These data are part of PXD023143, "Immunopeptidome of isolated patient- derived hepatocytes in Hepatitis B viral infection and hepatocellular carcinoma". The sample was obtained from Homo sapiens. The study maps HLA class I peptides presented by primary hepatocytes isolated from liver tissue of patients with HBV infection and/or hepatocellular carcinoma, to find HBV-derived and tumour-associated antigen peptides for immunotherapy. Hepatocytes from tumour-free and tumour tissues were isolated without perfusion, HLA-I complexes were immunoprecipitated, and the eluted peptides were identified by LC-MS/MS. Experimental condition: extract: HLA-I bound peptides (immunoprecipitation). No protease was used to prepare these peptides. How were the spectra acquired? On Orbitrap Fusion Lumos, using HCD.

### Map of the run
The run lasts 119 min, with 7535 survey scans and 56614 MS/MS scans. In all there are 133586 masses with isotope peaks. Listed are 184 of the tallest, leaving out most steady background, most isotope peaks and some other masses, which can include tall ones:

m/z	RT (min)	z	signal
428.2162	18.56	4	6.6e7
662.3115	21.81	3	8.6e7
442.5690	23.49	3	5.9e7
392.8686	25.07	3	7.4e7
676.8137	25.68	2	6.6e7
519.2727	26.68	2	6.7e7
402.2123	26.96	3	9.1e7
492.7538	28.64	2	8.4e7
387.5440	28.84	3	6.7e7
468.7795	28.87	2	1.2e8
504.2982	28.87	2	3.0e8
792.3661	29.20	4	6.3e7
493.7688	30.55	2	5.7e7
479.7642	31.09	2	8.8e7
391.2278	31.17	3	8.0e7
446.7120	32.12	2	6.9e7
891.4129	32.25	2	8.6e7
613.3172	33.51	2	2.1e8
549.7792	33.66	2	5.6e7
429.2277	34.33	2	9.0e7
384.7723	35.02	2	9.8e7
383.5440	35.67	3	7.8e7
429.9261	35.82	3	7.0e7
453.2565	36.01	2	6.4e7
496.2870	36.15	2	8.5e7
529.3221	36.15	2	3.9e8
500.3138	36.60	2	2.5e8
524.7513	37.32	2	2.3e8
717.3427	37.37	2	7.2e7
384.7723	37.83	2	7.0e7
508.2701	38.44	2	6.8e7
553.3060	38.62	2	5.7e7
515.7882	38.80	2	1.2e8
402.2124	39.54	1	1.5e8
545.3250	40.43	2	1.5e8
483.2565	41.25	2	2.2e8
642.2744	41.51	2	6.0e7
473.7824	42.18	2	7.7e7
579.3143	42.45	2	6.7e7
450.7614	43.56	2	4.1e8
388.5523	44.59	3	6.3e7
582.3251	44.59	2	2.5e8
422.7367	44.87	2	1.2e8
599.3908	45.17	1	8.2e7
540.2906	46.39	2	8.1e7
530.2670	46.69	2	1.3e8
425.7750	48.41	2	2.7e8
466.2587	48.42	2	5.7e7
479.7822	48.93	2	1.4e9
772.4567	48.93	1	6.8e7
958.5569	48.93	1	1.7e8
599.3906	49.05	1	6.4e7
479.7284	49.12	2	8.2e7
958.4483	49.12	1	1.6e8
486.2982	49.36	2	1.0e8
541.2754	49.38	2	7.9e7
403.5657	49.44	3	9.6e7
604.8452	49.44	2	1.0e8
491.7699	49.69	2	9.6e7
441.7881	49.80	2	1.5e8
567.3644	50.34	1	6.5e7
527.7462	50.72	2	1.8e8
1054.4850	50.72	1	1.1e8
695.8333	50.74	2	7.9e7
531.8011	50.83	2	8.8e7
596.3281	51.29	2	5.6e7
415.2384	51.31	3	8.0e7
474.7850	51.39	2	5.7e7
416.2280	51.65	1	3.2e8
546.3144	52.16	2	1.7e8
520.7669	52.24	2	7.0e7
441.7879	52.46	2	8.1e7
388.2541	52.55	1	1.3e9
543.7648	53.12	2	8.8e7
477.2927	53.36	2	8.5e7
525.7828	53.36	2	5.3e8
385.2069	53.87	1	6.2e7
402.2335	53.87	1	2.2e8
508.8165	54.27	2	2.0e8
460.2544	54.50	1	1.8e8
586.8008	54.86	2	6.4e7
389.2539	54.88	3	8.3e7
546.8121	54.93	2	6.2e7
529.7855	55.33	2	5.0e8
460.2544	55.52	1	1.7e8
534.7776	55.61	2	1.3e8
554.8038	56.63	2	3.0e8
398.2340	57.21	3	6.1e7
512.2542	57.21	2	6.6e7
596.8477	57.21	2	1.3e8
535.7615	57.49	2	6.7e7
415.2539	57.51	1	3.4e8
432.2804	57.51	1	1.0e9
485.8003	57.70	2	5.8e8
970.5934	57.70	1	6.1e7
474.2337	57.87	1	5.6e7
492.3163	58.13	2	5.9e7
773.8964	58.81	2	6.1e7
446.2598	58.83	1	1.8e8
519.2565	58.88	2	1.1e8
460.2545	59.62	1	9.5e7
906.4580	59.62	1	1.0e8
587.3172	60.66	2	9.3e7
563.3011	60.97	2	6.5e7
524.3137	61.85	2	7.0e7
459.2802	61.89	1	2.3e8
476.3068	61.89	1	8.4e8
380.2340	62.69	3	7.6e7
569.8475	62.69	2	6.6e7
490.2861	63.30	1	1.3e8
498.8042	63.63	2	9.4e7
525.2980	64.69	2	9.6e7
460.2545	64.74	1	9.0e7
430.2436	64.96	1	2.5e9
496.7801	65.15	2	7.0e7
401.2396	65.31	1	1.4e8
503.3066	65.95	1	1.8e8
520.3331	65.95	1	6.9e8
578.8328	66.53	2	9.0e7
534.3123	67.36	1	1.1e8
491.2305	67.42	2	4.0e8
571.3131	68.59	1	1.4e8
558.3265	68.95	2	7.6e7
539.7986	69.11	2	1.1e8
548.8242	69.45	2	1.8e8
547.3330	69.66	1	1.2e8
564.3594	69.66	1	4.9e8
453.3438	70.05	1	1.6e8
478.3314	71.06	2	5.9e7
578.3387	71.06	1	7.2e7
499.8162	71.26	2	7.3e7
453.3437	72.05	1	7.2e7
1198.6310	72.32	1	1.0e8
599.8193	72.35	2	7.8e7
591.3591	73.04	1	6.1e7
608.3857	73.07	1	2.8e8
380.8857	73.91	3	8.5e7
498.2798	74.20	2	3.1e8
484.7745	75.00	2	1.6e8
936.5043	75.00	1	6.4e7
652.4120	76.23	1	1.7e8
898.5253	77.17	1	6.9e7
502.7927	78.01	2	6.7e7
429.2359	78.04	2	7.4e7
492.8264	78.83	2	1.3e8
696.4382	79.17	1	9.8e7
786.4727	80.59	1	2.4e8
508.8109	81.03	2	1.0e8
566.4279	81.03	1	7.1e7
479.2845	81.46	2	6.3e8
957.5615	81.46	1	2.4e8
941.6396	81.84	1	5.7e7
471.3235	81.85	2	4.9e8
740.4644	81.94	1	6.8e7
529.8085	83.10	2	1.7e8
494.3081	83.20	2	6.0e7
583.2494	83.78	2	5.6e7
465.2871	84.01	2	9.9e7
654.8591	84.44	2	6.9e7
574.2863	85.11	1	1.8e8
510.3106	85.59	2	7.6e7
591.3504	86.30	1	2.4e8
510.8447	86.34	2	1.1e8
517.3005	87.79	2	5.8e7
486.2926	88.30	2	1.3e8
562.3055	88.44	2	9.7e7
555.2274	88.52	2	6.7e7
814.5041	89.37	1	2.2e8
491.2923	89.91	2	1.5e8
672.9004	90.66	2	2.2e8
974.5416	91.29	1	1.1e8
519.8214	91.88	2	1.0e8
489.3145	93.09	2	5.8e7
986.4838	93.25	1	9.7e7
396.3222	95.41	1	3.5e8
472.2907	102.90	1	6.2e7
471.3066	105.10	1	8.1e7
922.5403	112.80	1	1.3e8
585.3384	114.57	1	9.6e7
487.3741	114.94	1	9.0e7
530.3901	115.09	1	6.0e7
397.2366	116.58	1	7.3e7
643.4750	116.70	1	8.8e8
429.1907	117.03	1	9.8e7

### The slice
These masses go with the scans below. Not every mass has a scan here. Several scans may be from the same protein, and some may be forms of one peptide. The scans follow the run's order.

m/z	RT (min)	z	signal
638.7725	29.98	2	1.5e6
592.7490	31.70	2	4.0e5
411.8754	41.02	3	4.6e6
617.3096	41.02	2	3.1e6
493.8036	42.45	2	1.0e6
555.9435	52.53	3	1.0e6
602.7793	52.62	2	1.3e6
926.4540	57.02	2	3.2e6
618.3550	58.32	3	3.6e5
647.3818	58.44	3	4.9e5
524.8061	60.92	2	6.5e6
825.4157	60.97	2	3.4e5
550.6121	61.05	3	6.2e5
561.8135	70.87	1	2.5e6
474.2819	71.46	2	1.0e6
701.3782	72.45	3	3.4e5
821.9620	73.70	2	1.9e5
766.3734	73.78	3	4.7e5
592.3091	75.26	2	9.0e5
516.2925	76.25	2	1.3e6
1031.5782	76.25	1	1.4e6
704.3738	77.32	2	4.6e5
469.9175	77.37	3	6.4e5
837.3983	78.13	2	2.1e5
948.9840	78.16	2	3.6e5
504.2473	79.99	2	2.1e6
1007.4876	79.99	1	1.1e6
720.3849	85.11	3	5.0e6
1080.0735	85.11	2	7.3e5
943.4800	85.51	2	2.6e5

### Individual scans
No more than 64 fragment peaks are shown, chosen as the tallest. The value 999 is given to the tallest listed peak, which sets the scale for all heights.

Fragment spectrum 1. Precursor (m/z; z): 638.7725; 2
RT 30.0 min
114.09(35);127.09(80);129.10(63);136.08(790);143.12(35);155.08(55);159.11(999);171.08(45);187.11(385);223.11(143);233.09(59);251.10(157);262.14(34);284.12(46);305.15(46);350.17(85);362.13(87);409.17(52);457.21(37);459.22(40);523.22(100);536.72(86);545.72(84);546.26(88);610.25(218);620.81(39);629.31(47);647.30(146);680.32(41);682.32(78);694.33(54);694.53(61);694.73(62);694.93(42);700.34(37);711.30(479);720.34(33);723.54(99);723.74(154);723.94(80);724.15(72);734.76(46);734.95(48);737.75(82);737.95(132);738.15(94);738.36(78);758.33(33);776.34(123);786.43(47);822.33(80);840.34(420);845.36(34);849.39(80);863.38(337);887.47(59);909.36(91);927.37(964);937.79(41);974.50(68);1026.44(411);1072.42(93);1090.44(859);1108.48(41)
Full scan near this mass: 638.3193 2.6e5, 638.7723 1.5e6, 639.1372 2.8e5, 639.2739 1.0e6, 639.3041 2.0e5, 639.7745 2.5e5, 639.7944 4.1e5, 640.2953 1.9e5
Peptide: SVYSETSNM(+15.99)DK (prob. 0.99)
Identified fragments:
159.11: a2
927.37: y8
1090.44: y9
136.08: immonium Y
711.30: y6
840.34: y7
1026.44: y9-CH4SO
187.11: b2
863.38: y8-CH4SO
610.25: y5
251.10: internal YS
647.30: y6-CH4SO
223.11: internal YS-CO
776.34: y7-CH4SO
523.22: y4
1072.42: y9-H2O
909.36: y8-H2O
536.72: y9-H2O++
350.17: b3
545.72: y9++
822.33: y7-H2O
129.10: y1-H2O
233.09: internal YS-H2O
409.17: y3
459.22: y4-CH4SO
262.14: y2

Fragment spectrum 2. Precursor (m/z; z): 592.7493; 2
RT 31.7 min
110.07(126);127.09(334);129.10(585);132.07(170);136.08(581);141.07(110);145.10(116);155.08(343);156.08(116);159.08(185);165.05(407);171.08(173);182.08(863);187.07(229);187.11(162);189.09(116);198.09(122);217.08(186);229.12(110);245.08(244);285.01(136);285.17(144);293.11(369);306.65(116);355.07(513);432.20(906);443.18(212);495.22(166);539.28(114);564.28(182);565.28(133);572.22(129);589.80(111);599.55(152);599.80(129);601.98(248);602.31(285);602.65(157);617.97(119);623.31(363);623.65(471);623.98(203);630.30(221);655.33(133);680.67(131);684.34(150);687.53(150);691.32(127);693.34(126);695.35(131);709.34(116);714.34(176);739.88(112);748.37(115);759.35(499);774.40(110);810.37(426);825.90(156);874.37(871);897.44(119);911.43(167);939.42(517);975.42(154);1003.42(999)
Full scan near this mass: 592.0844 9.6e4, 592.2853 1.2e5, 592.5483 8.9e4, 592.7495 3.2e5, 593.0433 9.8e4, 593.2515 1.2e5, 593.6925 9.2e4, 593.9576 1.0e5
Peptide: RQM(+15.99)PTEDEY (prob. 0.99)
Identified fragments:
1003.42: b8
432.20: b3
874.37: b7
182.08: y1
136.08: immonium Y
939.42: b8-CH4SO
759.35: b6
810.37: b7-CH4SO
293.11: y2-H2O
602.31: a5
630.30: b5
443.18: internal PTED
975.42: a8
285.17: b2
695.35: b6-CH4SO
572.22: internal PTEDE
306.65: b5-H2O++

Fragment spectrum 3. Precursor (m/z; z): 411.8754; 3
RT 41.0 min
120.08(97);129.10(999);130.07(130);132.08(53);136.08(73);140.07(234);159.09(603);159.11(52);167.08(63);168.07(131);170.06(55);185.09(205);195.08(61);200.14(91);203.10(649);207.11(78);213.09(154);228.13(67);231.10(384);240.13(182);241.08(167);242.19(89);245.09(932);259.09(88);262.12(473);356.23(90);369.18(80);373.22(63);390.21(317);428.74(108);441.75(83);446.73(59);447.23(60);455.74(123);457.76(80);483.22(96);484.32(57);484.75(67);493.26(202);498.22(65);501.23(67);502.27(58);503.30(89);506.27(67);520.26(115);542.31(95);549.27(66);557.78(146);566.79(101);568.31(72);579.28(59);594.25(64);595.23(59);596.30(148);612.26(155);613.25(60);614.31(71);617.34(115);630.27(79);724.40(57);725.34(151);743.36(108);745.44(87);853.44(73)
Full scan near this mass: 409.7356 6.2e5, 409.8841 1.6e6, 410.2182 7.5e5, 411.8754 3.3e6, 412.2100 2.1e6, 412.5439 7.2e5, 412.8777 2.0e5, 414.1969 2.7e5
Peptide: TEEEKNIKWG (prob. 0.99)
Identified fragments:
203.10: a2
159.09: immonium W
262.12: y2
231.10: b2
390.21: y3
493.26: y8-H2O++
213.09: b2-H2O
557.78: y9-H2O++
617.34: y5
428.74: y7-H2O++
566.79: y9++
542.31: internal NIKW
356.23: internal KNI
503.30: y4
745.44: y6
501.23: internal EEKN
373.22: y6++
502.27: y8++
484.32: internal KNIK

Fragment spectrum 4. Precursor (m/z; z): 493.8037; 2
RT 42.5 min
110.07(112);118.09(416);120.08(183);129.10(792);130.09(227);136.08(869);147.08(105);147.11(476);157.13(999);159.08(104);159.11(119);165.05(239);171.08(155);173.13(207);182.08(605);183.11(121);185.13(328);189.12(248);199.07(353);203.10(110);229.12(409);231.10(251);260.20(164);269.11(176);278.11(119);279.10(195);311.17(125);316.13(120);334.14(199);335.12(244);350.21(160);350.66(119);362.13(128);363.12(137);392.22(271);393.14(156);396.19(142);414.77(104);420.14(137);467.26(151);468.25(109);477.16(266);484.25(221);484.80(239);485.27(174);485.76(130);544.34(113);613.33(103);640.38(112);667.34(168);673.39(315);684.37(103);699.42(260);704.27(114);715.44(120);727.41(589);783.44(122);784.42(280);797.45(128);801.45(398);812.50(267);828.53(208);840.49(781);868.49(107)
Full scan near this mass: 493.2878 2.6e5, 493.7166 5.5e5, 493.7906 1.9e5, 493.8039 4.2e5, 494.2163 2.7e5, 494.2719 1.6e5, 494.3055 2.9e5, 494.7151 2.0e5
Peptide: GTLERGILK (prob. 0.75)
Identified fragments:
129.10: y1-H2O
840.49: b8
727.41: b7
147.11: y1
812.50: a8
699.42: a7
484.80: parent-H2O++
130.09: y1-NH3
828.53: y7
260.20: y2
715.44: y6
414.77: y7++
159.08: b2
Probably mixed in: ALQEKVQAV, 2+, precursor 493.29. Ions: y1 118.09, b2 185.13, y2 189.12, y5 544.34, y6 673.39, b7 797.45, y7 801.45, b8 868.49

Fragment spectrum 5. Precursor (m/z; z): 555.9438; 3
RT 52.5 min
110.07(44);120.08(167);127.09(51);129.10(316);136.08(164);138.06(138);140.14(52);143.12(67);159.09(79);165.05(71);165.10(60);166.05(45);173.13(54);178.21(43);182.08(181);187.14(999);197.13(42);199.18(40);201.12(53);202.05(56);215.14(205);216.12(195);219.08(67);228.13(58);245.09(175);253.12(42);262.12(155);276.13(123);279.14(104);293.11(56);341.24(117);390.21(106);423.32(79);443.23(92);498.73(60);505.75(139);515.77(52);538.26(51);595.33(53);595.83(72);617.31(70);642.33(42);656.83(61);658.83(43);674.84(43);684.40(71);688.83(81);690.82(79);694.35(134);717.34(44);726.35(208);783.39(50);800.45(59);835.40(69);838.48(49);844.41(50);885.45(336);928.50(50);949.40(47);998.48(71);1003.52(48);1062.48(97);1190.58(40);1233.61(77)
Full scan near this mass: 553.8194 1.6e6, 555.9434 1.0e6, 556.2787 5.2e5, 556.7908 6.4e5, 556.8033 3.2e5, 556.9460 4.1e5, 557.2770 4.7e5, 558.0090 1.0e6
Peptide: TLAM(+15.99)TEEEKNIKWG (prob. 0.90)
Identified fragments:
187.14: a2
726.35: y12++
215.14: b2
262.12: y2
694.35: b12-NH3++
390.21: y3
690.82: y11++
159.09: immonium W
1233.61: y10
617.31: y10++
1003.52: y8
717.34: y12-H2O++
658.83: y11-CH4SO++
197.13: b2-H2O

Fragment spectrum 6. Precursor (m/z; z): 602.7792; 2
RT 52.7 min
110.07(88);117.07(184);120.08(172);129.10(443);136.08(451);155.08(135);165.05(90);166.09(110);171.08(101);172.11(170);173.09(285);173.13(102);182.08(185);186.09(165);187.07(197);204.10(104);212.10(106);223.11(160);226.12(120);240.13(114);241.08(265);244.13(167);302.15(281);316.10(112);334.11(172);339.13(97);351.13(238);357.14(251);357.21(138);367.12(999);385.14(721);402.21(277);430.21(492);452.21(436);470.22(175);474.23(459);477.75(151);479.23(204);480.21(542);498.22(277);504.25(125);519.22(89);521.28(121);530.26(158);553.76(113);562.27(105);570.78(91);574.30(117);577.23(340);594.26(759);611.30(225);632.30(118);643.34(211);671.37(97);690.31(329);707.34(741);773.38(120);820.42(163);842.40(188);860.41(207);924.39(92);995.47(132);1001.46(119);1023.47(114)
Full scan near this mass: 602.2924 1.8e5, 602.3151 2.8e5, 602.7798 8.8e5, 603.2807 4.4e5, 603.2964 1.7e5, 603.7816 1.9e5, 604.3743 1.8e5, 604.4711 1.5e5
Peptide: unknown

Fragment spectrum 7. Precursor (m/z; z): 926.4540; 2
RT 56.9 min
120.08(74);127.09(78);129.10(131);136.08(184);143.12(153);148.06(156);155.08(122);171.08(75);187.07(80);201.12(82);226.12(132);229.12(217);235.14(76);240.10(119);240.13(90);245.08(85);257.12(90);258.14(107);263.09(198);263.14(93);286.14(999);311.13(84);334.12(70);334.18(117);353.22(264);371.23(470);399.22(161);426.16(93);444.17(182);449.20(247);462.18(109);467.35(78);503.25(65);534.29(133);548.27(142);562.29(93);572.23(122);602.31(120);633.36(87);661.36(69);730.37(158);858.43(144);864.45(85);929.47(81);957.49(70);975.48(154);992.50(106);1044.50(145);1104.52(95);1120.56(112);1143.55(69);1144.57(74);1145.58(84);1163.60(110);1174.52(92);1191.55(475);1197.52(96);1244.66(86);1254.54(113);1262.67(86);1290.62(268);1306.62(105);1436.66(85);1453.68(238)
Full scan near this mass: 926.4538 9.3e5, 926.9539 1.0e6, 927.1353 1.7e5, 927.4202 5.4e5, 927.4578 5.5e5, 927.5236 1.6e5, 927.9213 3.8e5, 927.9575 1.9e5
Peptide: LDGIYVSEKGTVQQADE (prob. 0.99)
Identified fragments:
286.14: b3
1191.55: y11
371.23: a4
1290.62: y12
449.20: internal DGIY
1453.68: y13
229.12: b2
263.09: y2
136.08: immonium Y
444.17: y4-H2O
399.22: b4
730.37: b7-H2O
148.06: y1
975.48: y9
534.29: a5
572.23: y5-H2O
334.18: internal GIY
1163.60: b11
462.18: y4
258.14: a3
1104.52: y10
263.14: internal YV
562.29: b5
1174.52: y11-NH3
257.12: internal QQ
633.36: a6
1262.67: b12
1244.66: b12-H2O
245.08: y2-H2O
1436.66: y13-NH3
1145.58: b11-H2O
201.12: a2
187.07: internal AD
235.14: internal YV-CO
334.12: y3
661.36: b6

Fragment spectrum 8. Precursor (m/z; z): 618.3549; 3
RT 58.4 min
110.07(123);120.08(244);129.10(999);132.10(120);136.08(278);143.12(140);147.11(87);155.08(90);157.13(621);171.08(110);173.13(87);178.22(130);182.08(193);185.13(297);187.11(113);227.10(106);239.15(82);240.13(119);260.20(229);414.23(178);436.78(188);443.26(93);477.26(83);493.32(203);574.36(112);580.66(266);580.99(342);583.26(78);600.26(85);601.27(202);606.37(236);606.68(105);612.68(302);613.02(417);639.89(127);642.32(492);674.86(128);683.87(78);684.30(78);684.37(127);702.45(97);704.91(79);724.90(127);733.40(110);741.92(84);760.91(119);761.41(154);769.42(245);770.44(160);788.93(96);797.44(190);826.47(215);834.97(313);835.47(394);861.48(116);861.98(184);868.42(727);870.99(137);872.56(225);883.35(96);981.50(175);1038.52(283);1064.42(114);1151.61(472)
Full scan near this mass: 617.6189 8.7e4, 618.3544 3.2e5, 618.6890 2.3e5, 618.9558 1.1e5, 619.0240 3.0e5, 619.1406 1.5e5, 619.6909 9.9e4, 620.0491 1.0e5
Peptide: ALEGRDPELGLKSVQKL (prob. 0.99)
Identified fragments:
868.42: b8
157.13: a2
642.32: b6
1151.61: b11
613.02: parent-NH3+++ isotope
835.47: y15++ isotope
834.97: y15++
612.68: parent-NH3+++
185.13: b2
1038.52: b10
606.37: y11++
260.20: y2
872.56: y8
826.47: y15-NH3++
493.32: y9++
797.44: b15++
436.78: y8++
861.98: b16++ isotope
981.50: b9
770.44: y14++
674.86: b13-H2O++
684.37: b13++ isotope
724.90: b14-NH3++
132.10: y1
861.48: b16++
187.11: internal SV
574.36: y5
733.40: b14++
227.10: internal PE
702.45: y6
788.93: b15-NH3++
443.26: internal KSVQ
683.87: b13++

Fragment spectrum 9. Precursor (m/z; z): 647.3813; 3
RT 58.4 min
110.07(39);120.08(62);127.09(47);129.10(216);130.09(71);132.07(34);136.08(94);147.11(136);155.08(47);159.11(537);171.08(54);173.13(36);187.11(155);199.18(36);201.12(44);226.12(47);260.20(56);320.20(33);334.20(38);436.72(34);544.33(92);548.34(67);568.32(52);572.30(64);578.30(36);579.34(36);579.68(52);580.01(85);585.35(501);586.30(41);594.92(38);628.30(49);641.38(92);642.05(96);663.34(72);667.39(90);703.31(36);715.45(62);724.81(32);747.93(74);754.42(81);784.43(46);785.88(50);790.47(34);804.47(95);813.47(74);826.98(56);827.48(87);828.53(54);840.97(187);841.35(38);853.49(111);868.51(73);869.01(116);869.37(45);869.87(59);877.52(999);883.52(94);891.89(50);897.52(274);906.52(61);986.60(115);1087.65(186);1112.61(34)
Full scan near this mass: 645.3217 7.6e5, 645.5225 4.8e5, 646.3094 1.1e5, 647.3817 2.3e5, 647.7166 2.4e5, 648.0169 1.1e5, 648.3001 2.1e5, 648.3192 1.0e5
Peptide: SVPGRGTVVTGTLERGILK (prob. 0.99)
Identified fragments:
877.52: y17++
159.11: a2
585.35: y11-NH3++
897.52: b18++
129.10: y1-H2O
840.97: b17++
1087.65: y10
187.11: b2
147.11: y1
869.01: y17-NH3++
986.60: y9
853.49: b9
544.33: y10++
641.38: parent-H2O+++
754.42: b8
868.51: y17-H2O++
130.09: y1-NH3
715.45: y6
260.20: y2
828.53: y7
568.32: internal PGRGTV
127.09: internal PG-CO
155.08: internal PG
784.43: b16++
201.12: internal TV
173.13: internal TV-CO
1112.61: b12

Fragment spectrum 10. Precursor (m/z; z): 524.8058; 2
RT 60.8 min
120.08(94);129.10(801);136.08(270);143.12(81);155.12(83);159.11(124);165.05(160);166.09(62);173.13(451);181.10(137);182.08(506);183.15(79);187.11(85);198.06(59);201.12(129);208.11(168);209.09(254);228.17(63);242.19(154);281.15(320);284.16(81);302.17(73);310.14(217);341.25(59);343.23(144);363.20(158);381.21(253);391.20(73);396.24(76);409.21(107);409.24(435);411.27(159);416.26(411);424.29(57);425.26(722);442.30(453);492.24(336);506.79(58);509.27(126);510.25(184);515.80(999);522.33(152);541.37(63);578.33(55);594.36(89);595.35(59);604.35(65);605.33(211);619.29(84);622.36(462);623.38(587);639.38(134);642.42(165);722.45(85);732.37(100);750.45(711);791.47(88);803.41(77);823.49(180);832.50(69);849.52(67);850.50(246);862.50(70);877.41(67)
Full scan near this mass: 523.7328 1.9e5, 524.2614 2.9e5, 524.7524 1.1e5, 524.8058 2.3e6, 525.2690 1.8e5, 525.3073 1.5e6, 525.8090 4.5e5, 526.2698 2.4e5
Peptide: QPTVTIKVY (prob. 0.99)
Identified fragments:
515.80: parent-H2O++
425.26: b8-H2O++
750.45: b7-H2O
623.38: y5
182.08: y1
622.36: b6-H2O
442.30: internal VTIK
173.13: internal TV-CO
409.24: y3
281.15: y2
136.08: immonium Y
209.09: b2-NH3
850.50: b8-NH3
310.14: b3-NH3
510.25: b5-NH3
823.49: y7
208.11: b2-H2O
242.19: internal IK
522.33: y4
343.23: internal TIK
201.12: internal TV
509.27: b5-H2O
409.21: b4-NH3
722.45: y6
284.16: internal TVT-H2O
302.17: internal TVT
849.52: b8-H2O
228.17: internal KV
341.25: internal IKV

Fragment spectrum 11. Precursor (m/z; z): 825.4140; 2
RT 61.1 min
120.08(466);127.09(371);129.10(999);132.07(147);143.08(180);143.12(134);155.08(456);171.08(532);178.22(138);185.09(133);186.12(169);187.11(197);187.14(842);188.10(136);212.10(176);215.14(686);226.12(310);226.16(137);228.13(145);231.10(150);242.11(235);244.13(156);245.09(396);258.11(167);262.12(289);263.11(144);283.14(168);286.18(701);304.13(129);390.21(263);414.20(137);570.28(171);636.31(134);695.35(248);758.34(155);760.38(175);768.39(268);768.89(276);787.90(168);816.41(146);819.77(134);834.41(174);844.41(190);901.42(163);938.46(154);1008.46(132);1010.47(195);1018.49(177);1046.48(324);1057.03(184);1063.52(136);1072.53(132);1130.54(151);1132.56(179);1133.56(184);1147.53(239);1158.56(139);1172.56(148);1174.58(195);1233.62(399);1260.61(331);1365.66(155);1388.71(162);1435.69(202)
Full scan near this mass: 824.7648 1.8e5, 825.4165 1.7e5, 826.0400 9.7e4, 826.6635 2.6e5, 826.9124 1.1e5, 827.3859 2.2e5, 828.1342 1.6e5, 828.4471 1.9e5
Compared with scan 5, this peptide measures about 16.00 Da lighter. Recurring here: scan 5's b2, y2, y3 and y10.
Peptide: TLAMTEEEKNIKWG (prob. 0.99)
Identified fragments:
187.14: a2
286.18: b3
215.14: b2
1233.62: y10
1260.61: b11
262.12: y2
390.21: y3
1147.53: b10
1435.69: y12
1133.56: y9 isotope
1132.56: y9
787.90: b13++
1388.71: b12
758.34: b7-H2O
816.41: parent-H2O++
304.13: internal AMT

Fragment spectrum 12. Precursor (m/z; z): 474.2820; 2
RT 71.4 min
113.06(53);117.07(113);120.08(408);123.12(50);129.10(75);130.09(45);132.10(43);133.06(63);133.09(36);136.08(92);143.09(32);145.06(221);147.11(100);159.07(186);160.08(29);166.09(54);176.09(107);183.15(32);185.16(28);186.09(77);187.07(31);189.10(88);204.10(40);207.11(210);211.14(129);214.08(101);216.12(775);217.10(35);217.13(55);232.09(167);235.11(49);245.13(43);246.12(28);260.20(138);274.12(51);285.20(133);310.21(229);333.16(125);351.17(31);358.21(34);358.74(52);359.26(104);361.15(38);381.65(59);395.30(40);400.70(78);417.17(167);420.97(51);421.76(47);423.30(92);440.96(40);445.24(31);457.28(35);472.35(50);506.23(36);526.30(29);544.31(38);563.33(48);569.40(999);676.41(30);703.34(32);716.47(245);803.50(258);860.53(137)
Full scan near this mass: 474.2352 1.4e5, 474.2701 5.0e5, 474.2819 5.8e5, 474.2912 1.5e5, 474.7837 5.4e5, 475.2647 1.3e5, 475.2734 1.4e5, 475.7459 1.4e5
Peptide: SGSFPLVLK (prob. 0.99)
Identified fragments:
569.40: y5
120.08: immonium F
803.50: y7
716.47: y6
310.21: internal PLV
145.06: b2
207.11: internal SF-CO
232.09: b3
260.20: y2
860.53: y8
285.20: y5++
211.14: internal PL
117.07: a2
359.26: y3
214.08: b3-H2O
147.11: y1
423.30: internal PLVL
129.10: y1-H2O
217.13: internal FP-CO
358.74: y6++
472.35: y4
235.11: internal SF
421.76: y8-H2O++
130.09: y1-NH3
245.13: internal FP
204.10: a3
361.15: b4-H2O
457.28: internal FPLV
217.10: internal SF-H2O
358.21: internal FPL
183.15: internal PL-CO
445.24: internal SFPL

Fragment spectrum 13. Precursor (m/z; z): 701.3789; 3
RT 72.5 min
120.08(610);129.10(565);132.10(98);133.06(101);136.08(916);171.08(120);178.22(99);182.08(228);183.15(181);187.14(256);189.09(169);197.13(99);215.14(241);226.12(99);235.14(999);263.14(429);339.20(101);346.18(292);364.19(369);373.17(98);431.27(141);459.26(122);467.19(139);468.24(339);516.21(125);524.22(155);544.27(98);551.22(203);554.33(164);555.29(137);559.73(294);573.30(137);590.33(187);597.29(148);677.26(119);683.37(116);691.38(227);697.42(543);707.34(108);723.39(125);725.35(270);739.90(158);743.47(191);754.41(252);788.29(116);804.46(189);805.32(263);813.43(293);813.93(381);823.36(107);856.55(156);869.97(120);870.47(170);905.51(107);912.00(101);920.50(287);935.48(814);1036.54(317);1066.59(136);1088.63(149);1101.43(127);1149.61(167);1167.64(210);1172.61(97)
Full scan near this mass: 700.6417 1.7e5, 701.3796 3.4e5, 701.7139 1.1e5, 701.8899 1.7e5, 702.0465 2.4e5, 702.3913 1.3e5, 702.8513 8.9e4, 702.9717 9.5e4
Peptide: VYTLFSNKITPIQSKEAY (prob. 0.99)
Identified fragments:
235.14: a2
136.08: immonium Y
935.48: y8
120.08: immonium F
263.14: b2
813.93: y14++ isotope
364.19: b3
468.24: y8++
1036.54: y9
813.43: y14++
346.18: b3-H2O
920.50: y16++
725.35: y6
187.14: internal TL-CO
215.14: internal TL
182.08: y1
1167.64: b10
870.47: y15++ isotope
1149.61: y10
554.33: internal PIQSK
739.90: y13++
597.29: y5
1066.59: b9
459.26: b4-H2O
869.97: y15++
683.37: internal PIQSKE
707.34: y6-H2O
339.20: internal PIQ
197.13: internal TL-H2O

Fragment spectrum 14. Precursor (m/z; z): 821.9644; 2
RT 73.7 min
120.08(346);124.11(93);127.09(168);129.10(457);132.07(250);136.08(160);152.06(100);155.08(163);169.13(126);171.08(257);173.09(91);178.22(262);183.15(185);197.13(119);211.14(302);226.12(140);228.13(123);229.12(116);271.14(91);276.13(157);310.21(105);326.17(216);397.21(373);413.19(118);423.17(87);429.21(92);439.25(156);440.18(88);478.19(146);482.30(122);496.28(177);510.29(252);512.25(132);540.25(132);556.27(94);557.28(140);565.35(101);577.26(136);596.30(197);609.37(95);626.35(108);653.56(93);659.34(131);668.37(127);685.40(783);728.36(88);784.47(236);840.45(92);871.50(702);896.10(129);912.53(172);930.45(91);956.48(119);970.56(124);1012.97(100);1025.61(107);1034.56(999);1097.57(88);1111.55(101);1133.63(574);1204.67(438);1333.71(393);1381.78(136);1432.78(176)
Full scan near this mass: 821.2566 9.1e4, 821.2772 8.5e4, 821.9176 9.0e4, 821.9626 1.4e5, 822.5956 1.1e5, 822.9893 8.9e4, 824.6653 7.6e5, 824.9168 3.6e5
Peptide: LPVEAVYSVPGRGTVV (prob. 0.99)
Identified fragments:
1034.56: y10
685.40: y7
871.50: y9
1133.63: y11
1204.67: y12
1333.71: y13
397.21: internal PVEA
211.14: b2
510.29: b5
784.47: y8
326.17: internal PVE
183.15: a2
496.28: internal PVEAV
1432.78: y14
127.09: internal PG-CO
155.08: internal PG
136.08: immonium Y
439.25: b4
659.34: internal PVEAVY
668.37: y7-NH3
169.13: internal PV-CO
482.30: a5
197.13: internal PV
229.12: internal VE
310.21: b3
609.37: b6

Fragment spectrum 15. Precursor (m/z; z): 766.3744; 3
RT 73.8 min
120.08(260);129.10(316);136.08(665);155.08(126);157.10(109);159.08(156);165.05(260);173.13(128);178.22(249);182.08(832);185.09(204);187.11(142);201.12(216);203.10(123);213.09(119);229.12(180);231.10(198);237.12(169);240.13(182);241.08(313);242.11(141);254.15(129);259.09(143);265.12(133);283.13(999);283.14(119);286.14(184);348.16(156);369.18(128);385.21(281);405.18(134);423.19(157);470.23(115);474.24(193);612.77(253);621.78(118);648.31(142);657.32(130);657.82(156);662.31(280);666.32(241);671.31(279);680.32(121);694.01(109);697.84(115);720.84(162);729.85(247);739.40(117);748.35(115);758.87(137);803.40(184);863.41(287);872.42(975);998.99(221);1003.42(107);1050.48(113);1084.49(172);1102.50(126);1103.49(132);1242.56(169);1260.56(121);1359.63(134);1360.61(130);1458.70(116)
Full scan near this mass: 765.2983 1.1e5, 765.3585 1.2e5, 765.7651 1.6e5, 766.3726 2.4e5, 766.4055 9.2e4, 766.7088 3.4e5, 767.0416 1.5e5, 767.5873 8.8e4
Peptide: EEEDKKEDVGTVVGIDLGTTY (prob. 0.90)
Identified fragments:
283.13: y2
872.42: b16++
182.08: y1
136.08: immonium Y
129.10: internal VG-CO
241.08: b2-H2O
863.41: b16-H2O++
385.21: internal VGID
671.31: b12-H2O++
729.85: b13++
998.99: b19-H2O++
201.12: internal TV
185.09: internal TT-H2O
231.10: a2
286.14: internal GID
229.12: internal ID
1084.49: b9-H2O
1242.56: b11-H2O
720.84: b13-H2O++
423.19: y4-H2O
159.08: internal GT
259.09: b2
1359.63: b12
265.12: y2-H2O
1103.49: b9 isotope
173.13: internal TV-CO
1102.50: b9
203.10: internal TT
680.32: b12++
1260.56: b11
621.78: b11-H2O++
1458.70: b13
157.10: internal VG
1003.42: b8

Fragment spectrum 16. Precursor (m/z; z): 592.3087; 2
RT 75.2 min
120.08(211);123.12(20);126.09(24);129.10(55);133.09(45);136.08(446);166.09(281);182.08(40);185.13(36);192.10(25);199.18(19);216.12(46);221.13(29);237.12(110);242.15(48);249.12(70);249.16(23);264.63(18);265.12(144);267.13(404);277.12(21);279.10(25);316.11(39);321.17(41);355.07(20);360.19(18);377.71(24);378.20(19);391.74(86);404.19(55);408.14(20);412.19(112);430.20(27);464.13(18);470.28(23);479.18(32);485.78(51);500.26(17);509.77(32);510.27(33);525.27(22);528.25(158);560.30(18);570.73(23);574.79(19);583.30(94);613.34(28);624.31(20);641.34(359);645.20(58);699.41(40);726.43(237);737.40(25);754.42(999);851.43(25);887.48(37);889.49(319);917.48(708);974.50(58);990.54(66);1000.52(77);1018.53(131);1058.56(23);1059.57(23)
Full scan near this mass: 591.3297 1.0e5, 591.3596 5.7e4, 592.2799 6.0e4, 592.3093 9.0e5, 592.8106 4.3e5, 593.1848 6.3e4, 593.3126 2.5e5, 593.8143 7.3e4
Peptide: RQNELLYTF (prob. 0.99)
Identified fragments:
754.42: b6
917.48: b7
136.08: immonium Y
267.13: y2
641.34: b5
889.49: a7
166.09: y1
726.43: a6
120.08: immonium F
528.25: b4
265.12: internal YT
1018.53: b8
412.19: y3-H2O
237.12: internal YT-CO
583.30: parent-H2O++
1000.52: b8-H2O
249.12: y2-H2O
990.54: a8
321.17: b5++
510.27: b8++ isotope
509.77: b8++
613.34: a5
430.20: y3
737.40: b6-NH3
377.71: b6++
525.27: y4-H2O
624.31: b5-NH3
378.20: internal LYT
264.63: b4++
360.19: internal LYT-H2O
500.26: a4

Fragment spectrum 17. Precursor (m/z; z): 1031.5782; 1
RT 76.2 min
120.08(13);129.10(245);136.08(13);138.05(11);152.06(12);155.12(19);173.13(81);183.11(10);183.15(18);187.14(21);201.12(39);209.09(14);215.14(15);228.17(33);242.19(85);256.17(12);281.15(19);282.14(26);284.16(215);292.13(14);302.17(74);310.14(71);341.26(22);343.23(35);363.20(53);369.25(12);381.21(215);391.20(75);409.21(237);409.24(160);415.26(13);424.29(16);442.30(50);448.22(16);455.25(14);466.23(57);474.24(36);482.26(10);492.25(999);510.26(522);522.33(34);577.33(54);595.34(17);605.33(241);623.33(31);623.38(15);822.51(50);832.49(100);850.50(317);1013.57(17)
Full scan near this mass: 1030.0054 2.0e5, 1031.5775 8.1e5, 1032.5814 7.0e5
Relative to scan 10, the neutral mass is about 17.03 Da lighter. The peaks in common include scan 10's y2, y3, y4 and y5.
Peptide: (-17.03)-QPTVTIKVY (prob. 0.99)
Identified fragments:
492.25: b5-H2O
510.26: b5
850.50: b8
605.33: b6-H2O
409.21: b4
284.16: internal TVT-H2O
381.21: a4
409.24: y3
832.49: b8-H2O
242.19: internal IK
173.13: internal TV-CO
391.20: b4-H2O
302.17: internal TVT
310.14: b3
442.30: internal VTIK
822.51: a8
201.12: internal TV
343.23: internal TIK
522.33: y4
228.17: internal KV
282.14: a3
341.26: internal IKV
187.14: internal TI-CO
281.15: y2
1013.57: parent-H2O
623.38: y5
215.14: internal TI
209.09: b2
136.08: immonium Y
415.26: internal TVTI
183.11: internal TV-H2O
482.26: a5

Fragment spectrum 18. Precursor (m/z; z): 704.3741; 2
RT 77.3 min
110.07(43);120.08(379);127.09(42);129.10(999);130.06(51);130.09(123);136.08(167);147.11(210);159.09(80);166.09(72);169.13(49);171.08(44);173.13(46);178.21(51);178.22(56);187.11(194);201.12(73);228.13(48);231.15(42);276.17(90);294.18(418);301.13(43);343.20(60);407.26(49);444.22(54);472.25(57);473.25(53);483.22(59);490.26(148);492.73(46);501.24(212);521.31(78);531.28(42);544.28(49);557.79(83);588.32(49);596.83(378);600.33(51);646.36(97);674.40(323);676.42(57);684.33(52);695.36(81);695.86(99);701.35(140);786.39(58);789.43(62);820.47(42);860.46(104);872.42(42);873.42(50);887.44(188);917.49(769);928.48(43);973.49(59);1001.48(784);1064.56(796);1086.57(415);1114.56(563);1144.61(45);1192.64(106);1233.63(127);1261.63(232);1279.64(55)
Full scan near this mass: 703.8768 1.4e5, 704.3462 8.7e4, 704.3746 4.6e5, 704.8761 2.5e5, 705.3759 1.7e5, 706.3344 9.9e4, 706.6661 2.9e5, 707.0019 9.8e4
Peptide: STQRDLWNIFK (prob. 0.99)
Identified fragments:
129.10: y1-H2O
1001.48: b8
917.49: y7-H2O
1114.56: b9
294.18: y2
1086.57: a9
120.08: immonium F
1261.63: b10
501.24: b8++
147.11: y1
887.44: b7
701.35: b6
1233.63: a10
130.09: y1-NH3
695.86: parent-NH3++
276.17: y2-H2O
557.79: b9++
695.36: parent-H2O++
159.09: immonium W
521.31: y4
973.49: a8
444.22: b7++
473.25: b4
684.33: b6-NH3
407.26: y3
228.13: internal NI
492.73: b8-NH3++
171.08: b2-H2O
301.13: internal WN
820.47: y6

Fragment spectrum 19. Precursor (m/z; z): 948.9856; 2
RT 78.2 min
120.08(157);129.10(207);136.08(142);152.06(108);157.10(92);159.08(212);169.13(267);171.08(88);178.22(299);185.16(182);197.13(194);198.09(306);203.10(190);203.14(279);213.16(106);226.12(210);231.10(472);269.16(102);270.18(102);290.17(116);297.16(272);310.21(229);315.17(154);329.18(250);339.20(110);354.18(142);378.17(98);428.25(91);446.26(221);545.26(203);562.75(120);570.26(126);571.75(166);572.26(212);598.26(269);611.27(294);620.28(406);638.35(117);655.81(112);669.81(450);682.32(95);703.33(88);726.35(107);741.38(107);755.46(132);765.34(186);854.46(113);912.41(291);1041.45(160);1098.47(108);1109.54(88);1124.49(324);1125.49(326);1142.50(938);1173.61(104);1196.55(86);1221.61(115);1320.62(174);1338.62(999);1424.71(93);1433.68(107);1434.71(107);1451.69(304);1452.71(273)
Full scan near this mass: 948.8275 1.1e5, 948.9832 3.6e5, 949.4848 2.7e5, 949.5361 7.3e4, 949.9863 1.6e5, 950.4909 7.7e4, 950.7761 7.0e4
Peptide: TEFGYKGEETPVIVGSAL (prob. 0.99)
Identified fragments:
1338.62: b12
1142.50: b10
231.10: b2
669.81: b12++
620.28: b11++
1125.49: b10-H2O isotope
1124.49: b10-H2O
611.27: b11-H2O++
912.41: b8
203.14: y2
297.16: internal KGE-H2O
169.13: internal PV-CO
329.18: y4-H2O
310.21: internal PVI
446.26: y5
159.08: internal SA
572.26: b10++ isotope
129.10: internal VG-CO
197.13: internal PV
203.10: a2
185.16: internal VI-CO
1320.62: b12-H2O
571.75: b10++
1041.45: b9
120.08: immonium F
315.17: internal KGE
136.08: immonium Y
755.46: y8
562.75: b10-H2O++
290.17: y3
1433.68: b13-H2O
726.35: b6
213.16: internal VI
270.18: internal IVG
378.17: b3
157.10: internal VG
428.25: y5-H2O

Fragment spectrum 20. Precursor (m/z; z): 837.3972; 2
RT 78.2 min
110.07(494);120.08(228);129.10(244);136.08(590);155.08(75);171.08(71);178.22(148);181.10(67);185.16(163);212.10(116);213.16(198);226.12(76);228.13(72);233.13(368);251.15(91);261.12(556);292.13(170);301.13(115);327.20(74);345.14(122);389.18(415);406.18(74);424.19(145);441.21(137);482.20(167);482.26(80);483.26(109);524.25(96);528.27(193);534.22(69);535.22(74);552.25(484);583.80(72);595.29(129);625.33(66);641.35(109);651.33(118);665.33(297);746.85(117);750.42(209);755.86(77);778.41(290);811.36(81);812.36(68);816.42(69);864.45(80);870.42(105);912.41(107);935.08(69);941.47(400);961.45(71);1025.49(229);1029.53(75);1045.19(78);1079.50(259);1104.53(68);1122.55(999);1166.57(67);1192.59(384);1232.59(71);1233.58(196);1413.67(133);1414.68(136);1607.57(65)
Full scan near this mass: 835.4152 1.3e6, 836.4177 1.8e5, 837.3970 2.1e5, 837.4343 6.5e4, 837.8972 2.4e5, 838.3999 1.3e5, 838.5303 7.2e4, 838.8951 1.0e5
Peptide: YPYQPLTTDLHYY (prob. 0.99)
Identified fragments:
1122.55: y9
136.08: immonium Y
261.12: b2
110.07: immonium H
552.25: b4
389.18: internal PYQ
1192.59: b10
233.13: a2
665.33: b11++
1079.50: b9
1025.49: y8
1233.58: y10-NH3
528.27: internal PLTTD
292.13: internal YQ
482.20: y3
424.19: b3
1414.68: y11 isotope
1413.67: y11
595.29: y4
345.14: y2
746.85: b12++
301.13: internal HY
641.35: internal PLTTDL
912.41: y7
524.25: a4
251.15: internal LH
811.36: y6
755.86: y12++
226.12: internal QP
406.18: b3-H2O
535.22: b4-NH3
1232.59: y10-H2O
1104.53: y9-H2O

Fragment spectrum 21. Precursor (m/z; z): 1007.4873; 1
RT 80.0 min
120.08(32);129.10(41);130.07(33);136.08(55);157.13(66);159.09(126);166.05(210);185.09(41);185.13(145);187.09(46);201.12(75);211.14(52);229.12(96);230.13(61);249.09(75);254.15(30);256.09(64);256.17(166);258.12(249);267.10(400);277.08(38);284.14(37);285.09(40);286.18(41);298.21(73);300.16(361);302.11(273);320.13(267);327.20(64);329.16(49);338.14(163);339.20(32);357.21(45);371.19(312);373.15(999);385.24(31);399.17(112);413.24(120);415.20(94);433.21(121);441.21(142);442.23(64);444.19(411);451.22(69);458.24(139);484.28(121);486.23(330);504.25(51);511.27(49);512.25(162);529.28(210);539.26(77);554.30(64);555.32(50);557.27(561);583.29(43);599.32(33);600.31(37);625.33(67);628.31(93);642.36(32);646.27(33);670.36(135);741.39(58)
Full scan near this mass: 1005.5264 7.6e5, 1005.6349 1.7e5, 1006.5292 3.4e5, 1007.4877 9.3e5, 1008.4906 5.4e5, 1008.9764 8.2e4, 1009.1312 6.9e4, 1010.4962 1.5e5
Peptide: AWDIAIATM(+15.99) (prob. 0.99)
Identified fragments:
373.15: b3
557.27: b5
267.10: y2
300.16: internal DIA
486.23: b4
302.11: internal WD
320.13: y3-H2O
258.12: b2
166.05: y1
529.28: a5
256.17: internal AIA
338.14: y3
185.13: internal IA
458.24: a4
670.36: b6
159.09: immonium W
433.21: y4-H2O
413.24: internal DIAI
229.12: internal DI
415.20: internal WDI
539.26: b5-H2O
201.12: internal DI-CO
249.09: y2-H2O
298.21: internal IAI
451.22: y4
157.13: internal IA-CO
230.13: a2
741.39: b7
504.25: y5-H2O
357.21: internal AIAT
286.18: internal IAT
642.36: a6

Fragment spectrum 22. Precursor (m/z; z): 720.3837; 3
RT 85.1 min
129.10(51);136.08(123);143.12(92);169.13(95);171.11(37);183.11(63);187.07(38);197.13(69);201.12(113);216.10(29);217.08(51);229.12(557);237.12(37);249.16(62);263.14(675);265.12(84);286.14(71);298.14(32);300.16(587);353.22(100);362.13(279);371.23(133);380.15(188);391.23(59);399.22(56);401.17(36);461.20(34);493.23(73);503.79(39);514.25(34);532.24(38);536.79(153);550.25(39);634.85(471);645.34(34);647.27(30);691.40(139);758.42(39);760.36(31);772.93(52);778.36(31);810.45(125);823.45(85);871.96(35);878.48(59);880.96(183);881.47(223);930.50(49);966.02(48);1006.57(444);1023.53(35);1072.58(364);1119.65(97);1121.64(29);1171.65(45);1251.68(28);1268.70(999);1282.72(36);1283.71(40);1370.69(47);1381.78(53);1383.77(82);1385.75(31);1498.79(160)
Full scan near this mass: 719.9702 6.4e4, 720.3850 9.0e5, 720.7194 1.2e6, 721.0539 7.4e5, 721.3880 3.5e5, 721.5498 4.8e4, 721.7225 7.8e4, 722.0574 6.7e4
Peptide: LDAVDTYIPVPARDLEKPF (prob. 0.99)
Identified fragments:
1268.70: y11
263.14: y2
300.16: b3
229.12: b2
634.85: y11++
1072.58: y9
362.13: internal DTY-H2O
881.47: y15++ isotope
380.15: internal DTY
880.96: y15++
536.79: y9++
691.40: y12++
371.23: a4
136.08: immonium Y
201.12: a2
169.13: internal PV-CO
143.12: internal AV-CO
823.45: y14++
265.12: internal TY
493.23: internal DTYI
286.14: internal DAV
197.13: internal PV
391.23: y3
399.22: b4
1381.78: y12
772.93: y13++
217.08: internal DT
930.50: y16++
966.02: y17++
1171.65: y10
187.07: internal DA
237.12: internal TY-CO
171.11: internal AV
401.17: internal DAVD
1023.53: y18++
871.96: y15-H2O++
514.25: b5
778.36: b7
760.36: b7-H2O
1251.68: y11-NH3

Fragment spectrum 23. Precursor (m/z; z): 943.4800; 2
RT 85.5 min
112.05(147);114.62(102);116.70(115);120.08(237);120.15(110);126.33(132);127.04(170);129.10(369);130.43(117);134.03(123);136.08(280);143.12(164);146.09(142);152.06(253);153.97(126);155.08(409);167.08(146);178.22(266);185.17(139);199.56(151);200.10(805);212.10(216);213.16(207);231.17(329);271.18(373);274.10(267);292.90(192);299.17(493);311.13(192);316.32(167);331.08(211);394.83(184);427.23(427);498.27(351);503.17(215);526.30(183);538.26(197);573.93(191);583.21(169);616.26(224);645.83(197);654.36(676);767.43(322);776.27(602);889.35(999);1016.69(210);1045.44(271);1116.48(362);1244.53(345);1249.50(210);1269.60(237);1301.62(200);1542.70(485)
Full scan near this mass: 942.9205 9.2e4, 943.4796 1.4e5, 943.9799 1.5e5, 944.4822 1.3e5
Peptide: GAAVQAGVLSGDQDTGDLVL (prob. 0.90)
Identified fragments:
200.10: b3
654.36: b8
299.17: b4
1542.70: b17
427.23: b5
271.18: a4
498.27: b6
231.17: y2
767.43: b9
274.10: internal DTG
1269.60: b14
213.16: y2-H2O
538.26: b7-NH3

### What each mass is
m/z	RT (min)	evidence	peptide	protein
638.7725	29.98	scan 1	SVYSETSNM(+15.99)DK	GSAP
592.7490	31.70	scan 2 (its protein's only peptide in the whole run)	RQM(+15.99)PTEDEY	TNFRSF11A (rests on one peptide)
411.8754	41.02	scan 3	TEEEKNIKWG	TUFM
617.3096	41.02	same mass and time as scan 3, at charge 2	TEEEKNIKWG	TUFM
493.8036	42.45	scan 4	GTLERGILK (uncertain)	TUFM, if the peptide is right
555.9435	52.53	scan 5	TLAM(+15.99)TEEEKNIKWG	TUFM
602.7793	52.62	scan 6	no label	-
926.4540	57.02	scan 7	LDGIYVSEKGTVQQADE	RPL9
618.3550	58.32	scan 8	ALEGRDPELGLKSVQKL	TUFM
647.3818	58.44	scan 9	SVPGRGTVVTGTLERGILK	TUFM
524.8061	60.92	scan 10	QPTVTIKVY	HSPA5
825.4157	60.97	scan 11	TLAMTEEEKNIKWG	TUFM
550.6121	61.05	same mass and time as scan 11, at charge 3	TLAMTEEEKNIKWG	TUFM
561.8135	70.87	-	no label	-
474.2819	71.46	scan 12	SGSFPLVLK	TEF
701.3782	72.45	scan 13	VYTLFSNKITPIQSKEAY	AK4
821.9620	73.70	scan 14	LPVEAVYSVPGRGTVV	TUFM
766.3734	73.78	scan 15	EEEDKKEDVGTVVGIDLGTTY	HSPA5
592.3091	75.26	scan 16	RQNELLYTF	GSAP
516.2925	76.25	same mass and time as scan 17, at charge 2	(-17.03)-QPTVTIKVY	HSPA5
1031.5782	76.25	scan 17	(-17.03)-QPTVTIKVY	HSPA5
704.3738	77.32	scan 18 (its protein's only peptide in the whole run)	STQRDLWNIFK	SELL (rests on one peptide)
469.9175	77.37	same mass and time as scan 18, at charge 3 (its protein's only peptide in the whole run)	STQRDLWNIFK	SELL (rests on one peptide)
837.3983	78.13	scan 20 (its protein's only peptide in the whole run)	YPYQPLTTDLHYY	CERS6 (rests on one peptide)
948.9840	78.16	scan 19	TEFGYKGEETPVIVGSAL	TUFM
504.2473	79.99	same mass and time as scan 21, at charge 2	AWDIAIATM(+15.99)	FKBP4
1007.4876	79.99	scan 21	AWDIAIATM(+15.99)	FKBP4
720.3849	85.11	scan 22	LDAVDTYIPVPARDLEKPF	TUFM
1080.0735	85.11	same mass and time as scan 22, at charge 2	LDAVDTYIPVPARDLEKPF	TUFM
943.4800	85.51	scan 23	GAAVQAGVLSGDQDTGDLVL	HSPA5

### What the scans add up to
- Scans 1 and 16: 2 peptides of Gamma-secretase-activating protein (GSAP, A4D1B5). These scans cover residues 78-86 and 475-485 of its 854 residues.
- Scans 3, 5, 8, 9, 11, 14, 19 and 22: 7 peptides of Elongation factor Tu, mitochondrial (TUFM, P49411). These scans cover residues 207-224, 226-261, 263-288 and 442-455 of its 455 residues. Scan 4 may belong here too.
- Scans 10, 15, 17 and 23: 3 peptides of Endoplasmic reticulum chaperone BiP (HSPA5, P11021). These scans cover residues 19-39, 397-416 and 458-466 of its 654 residues.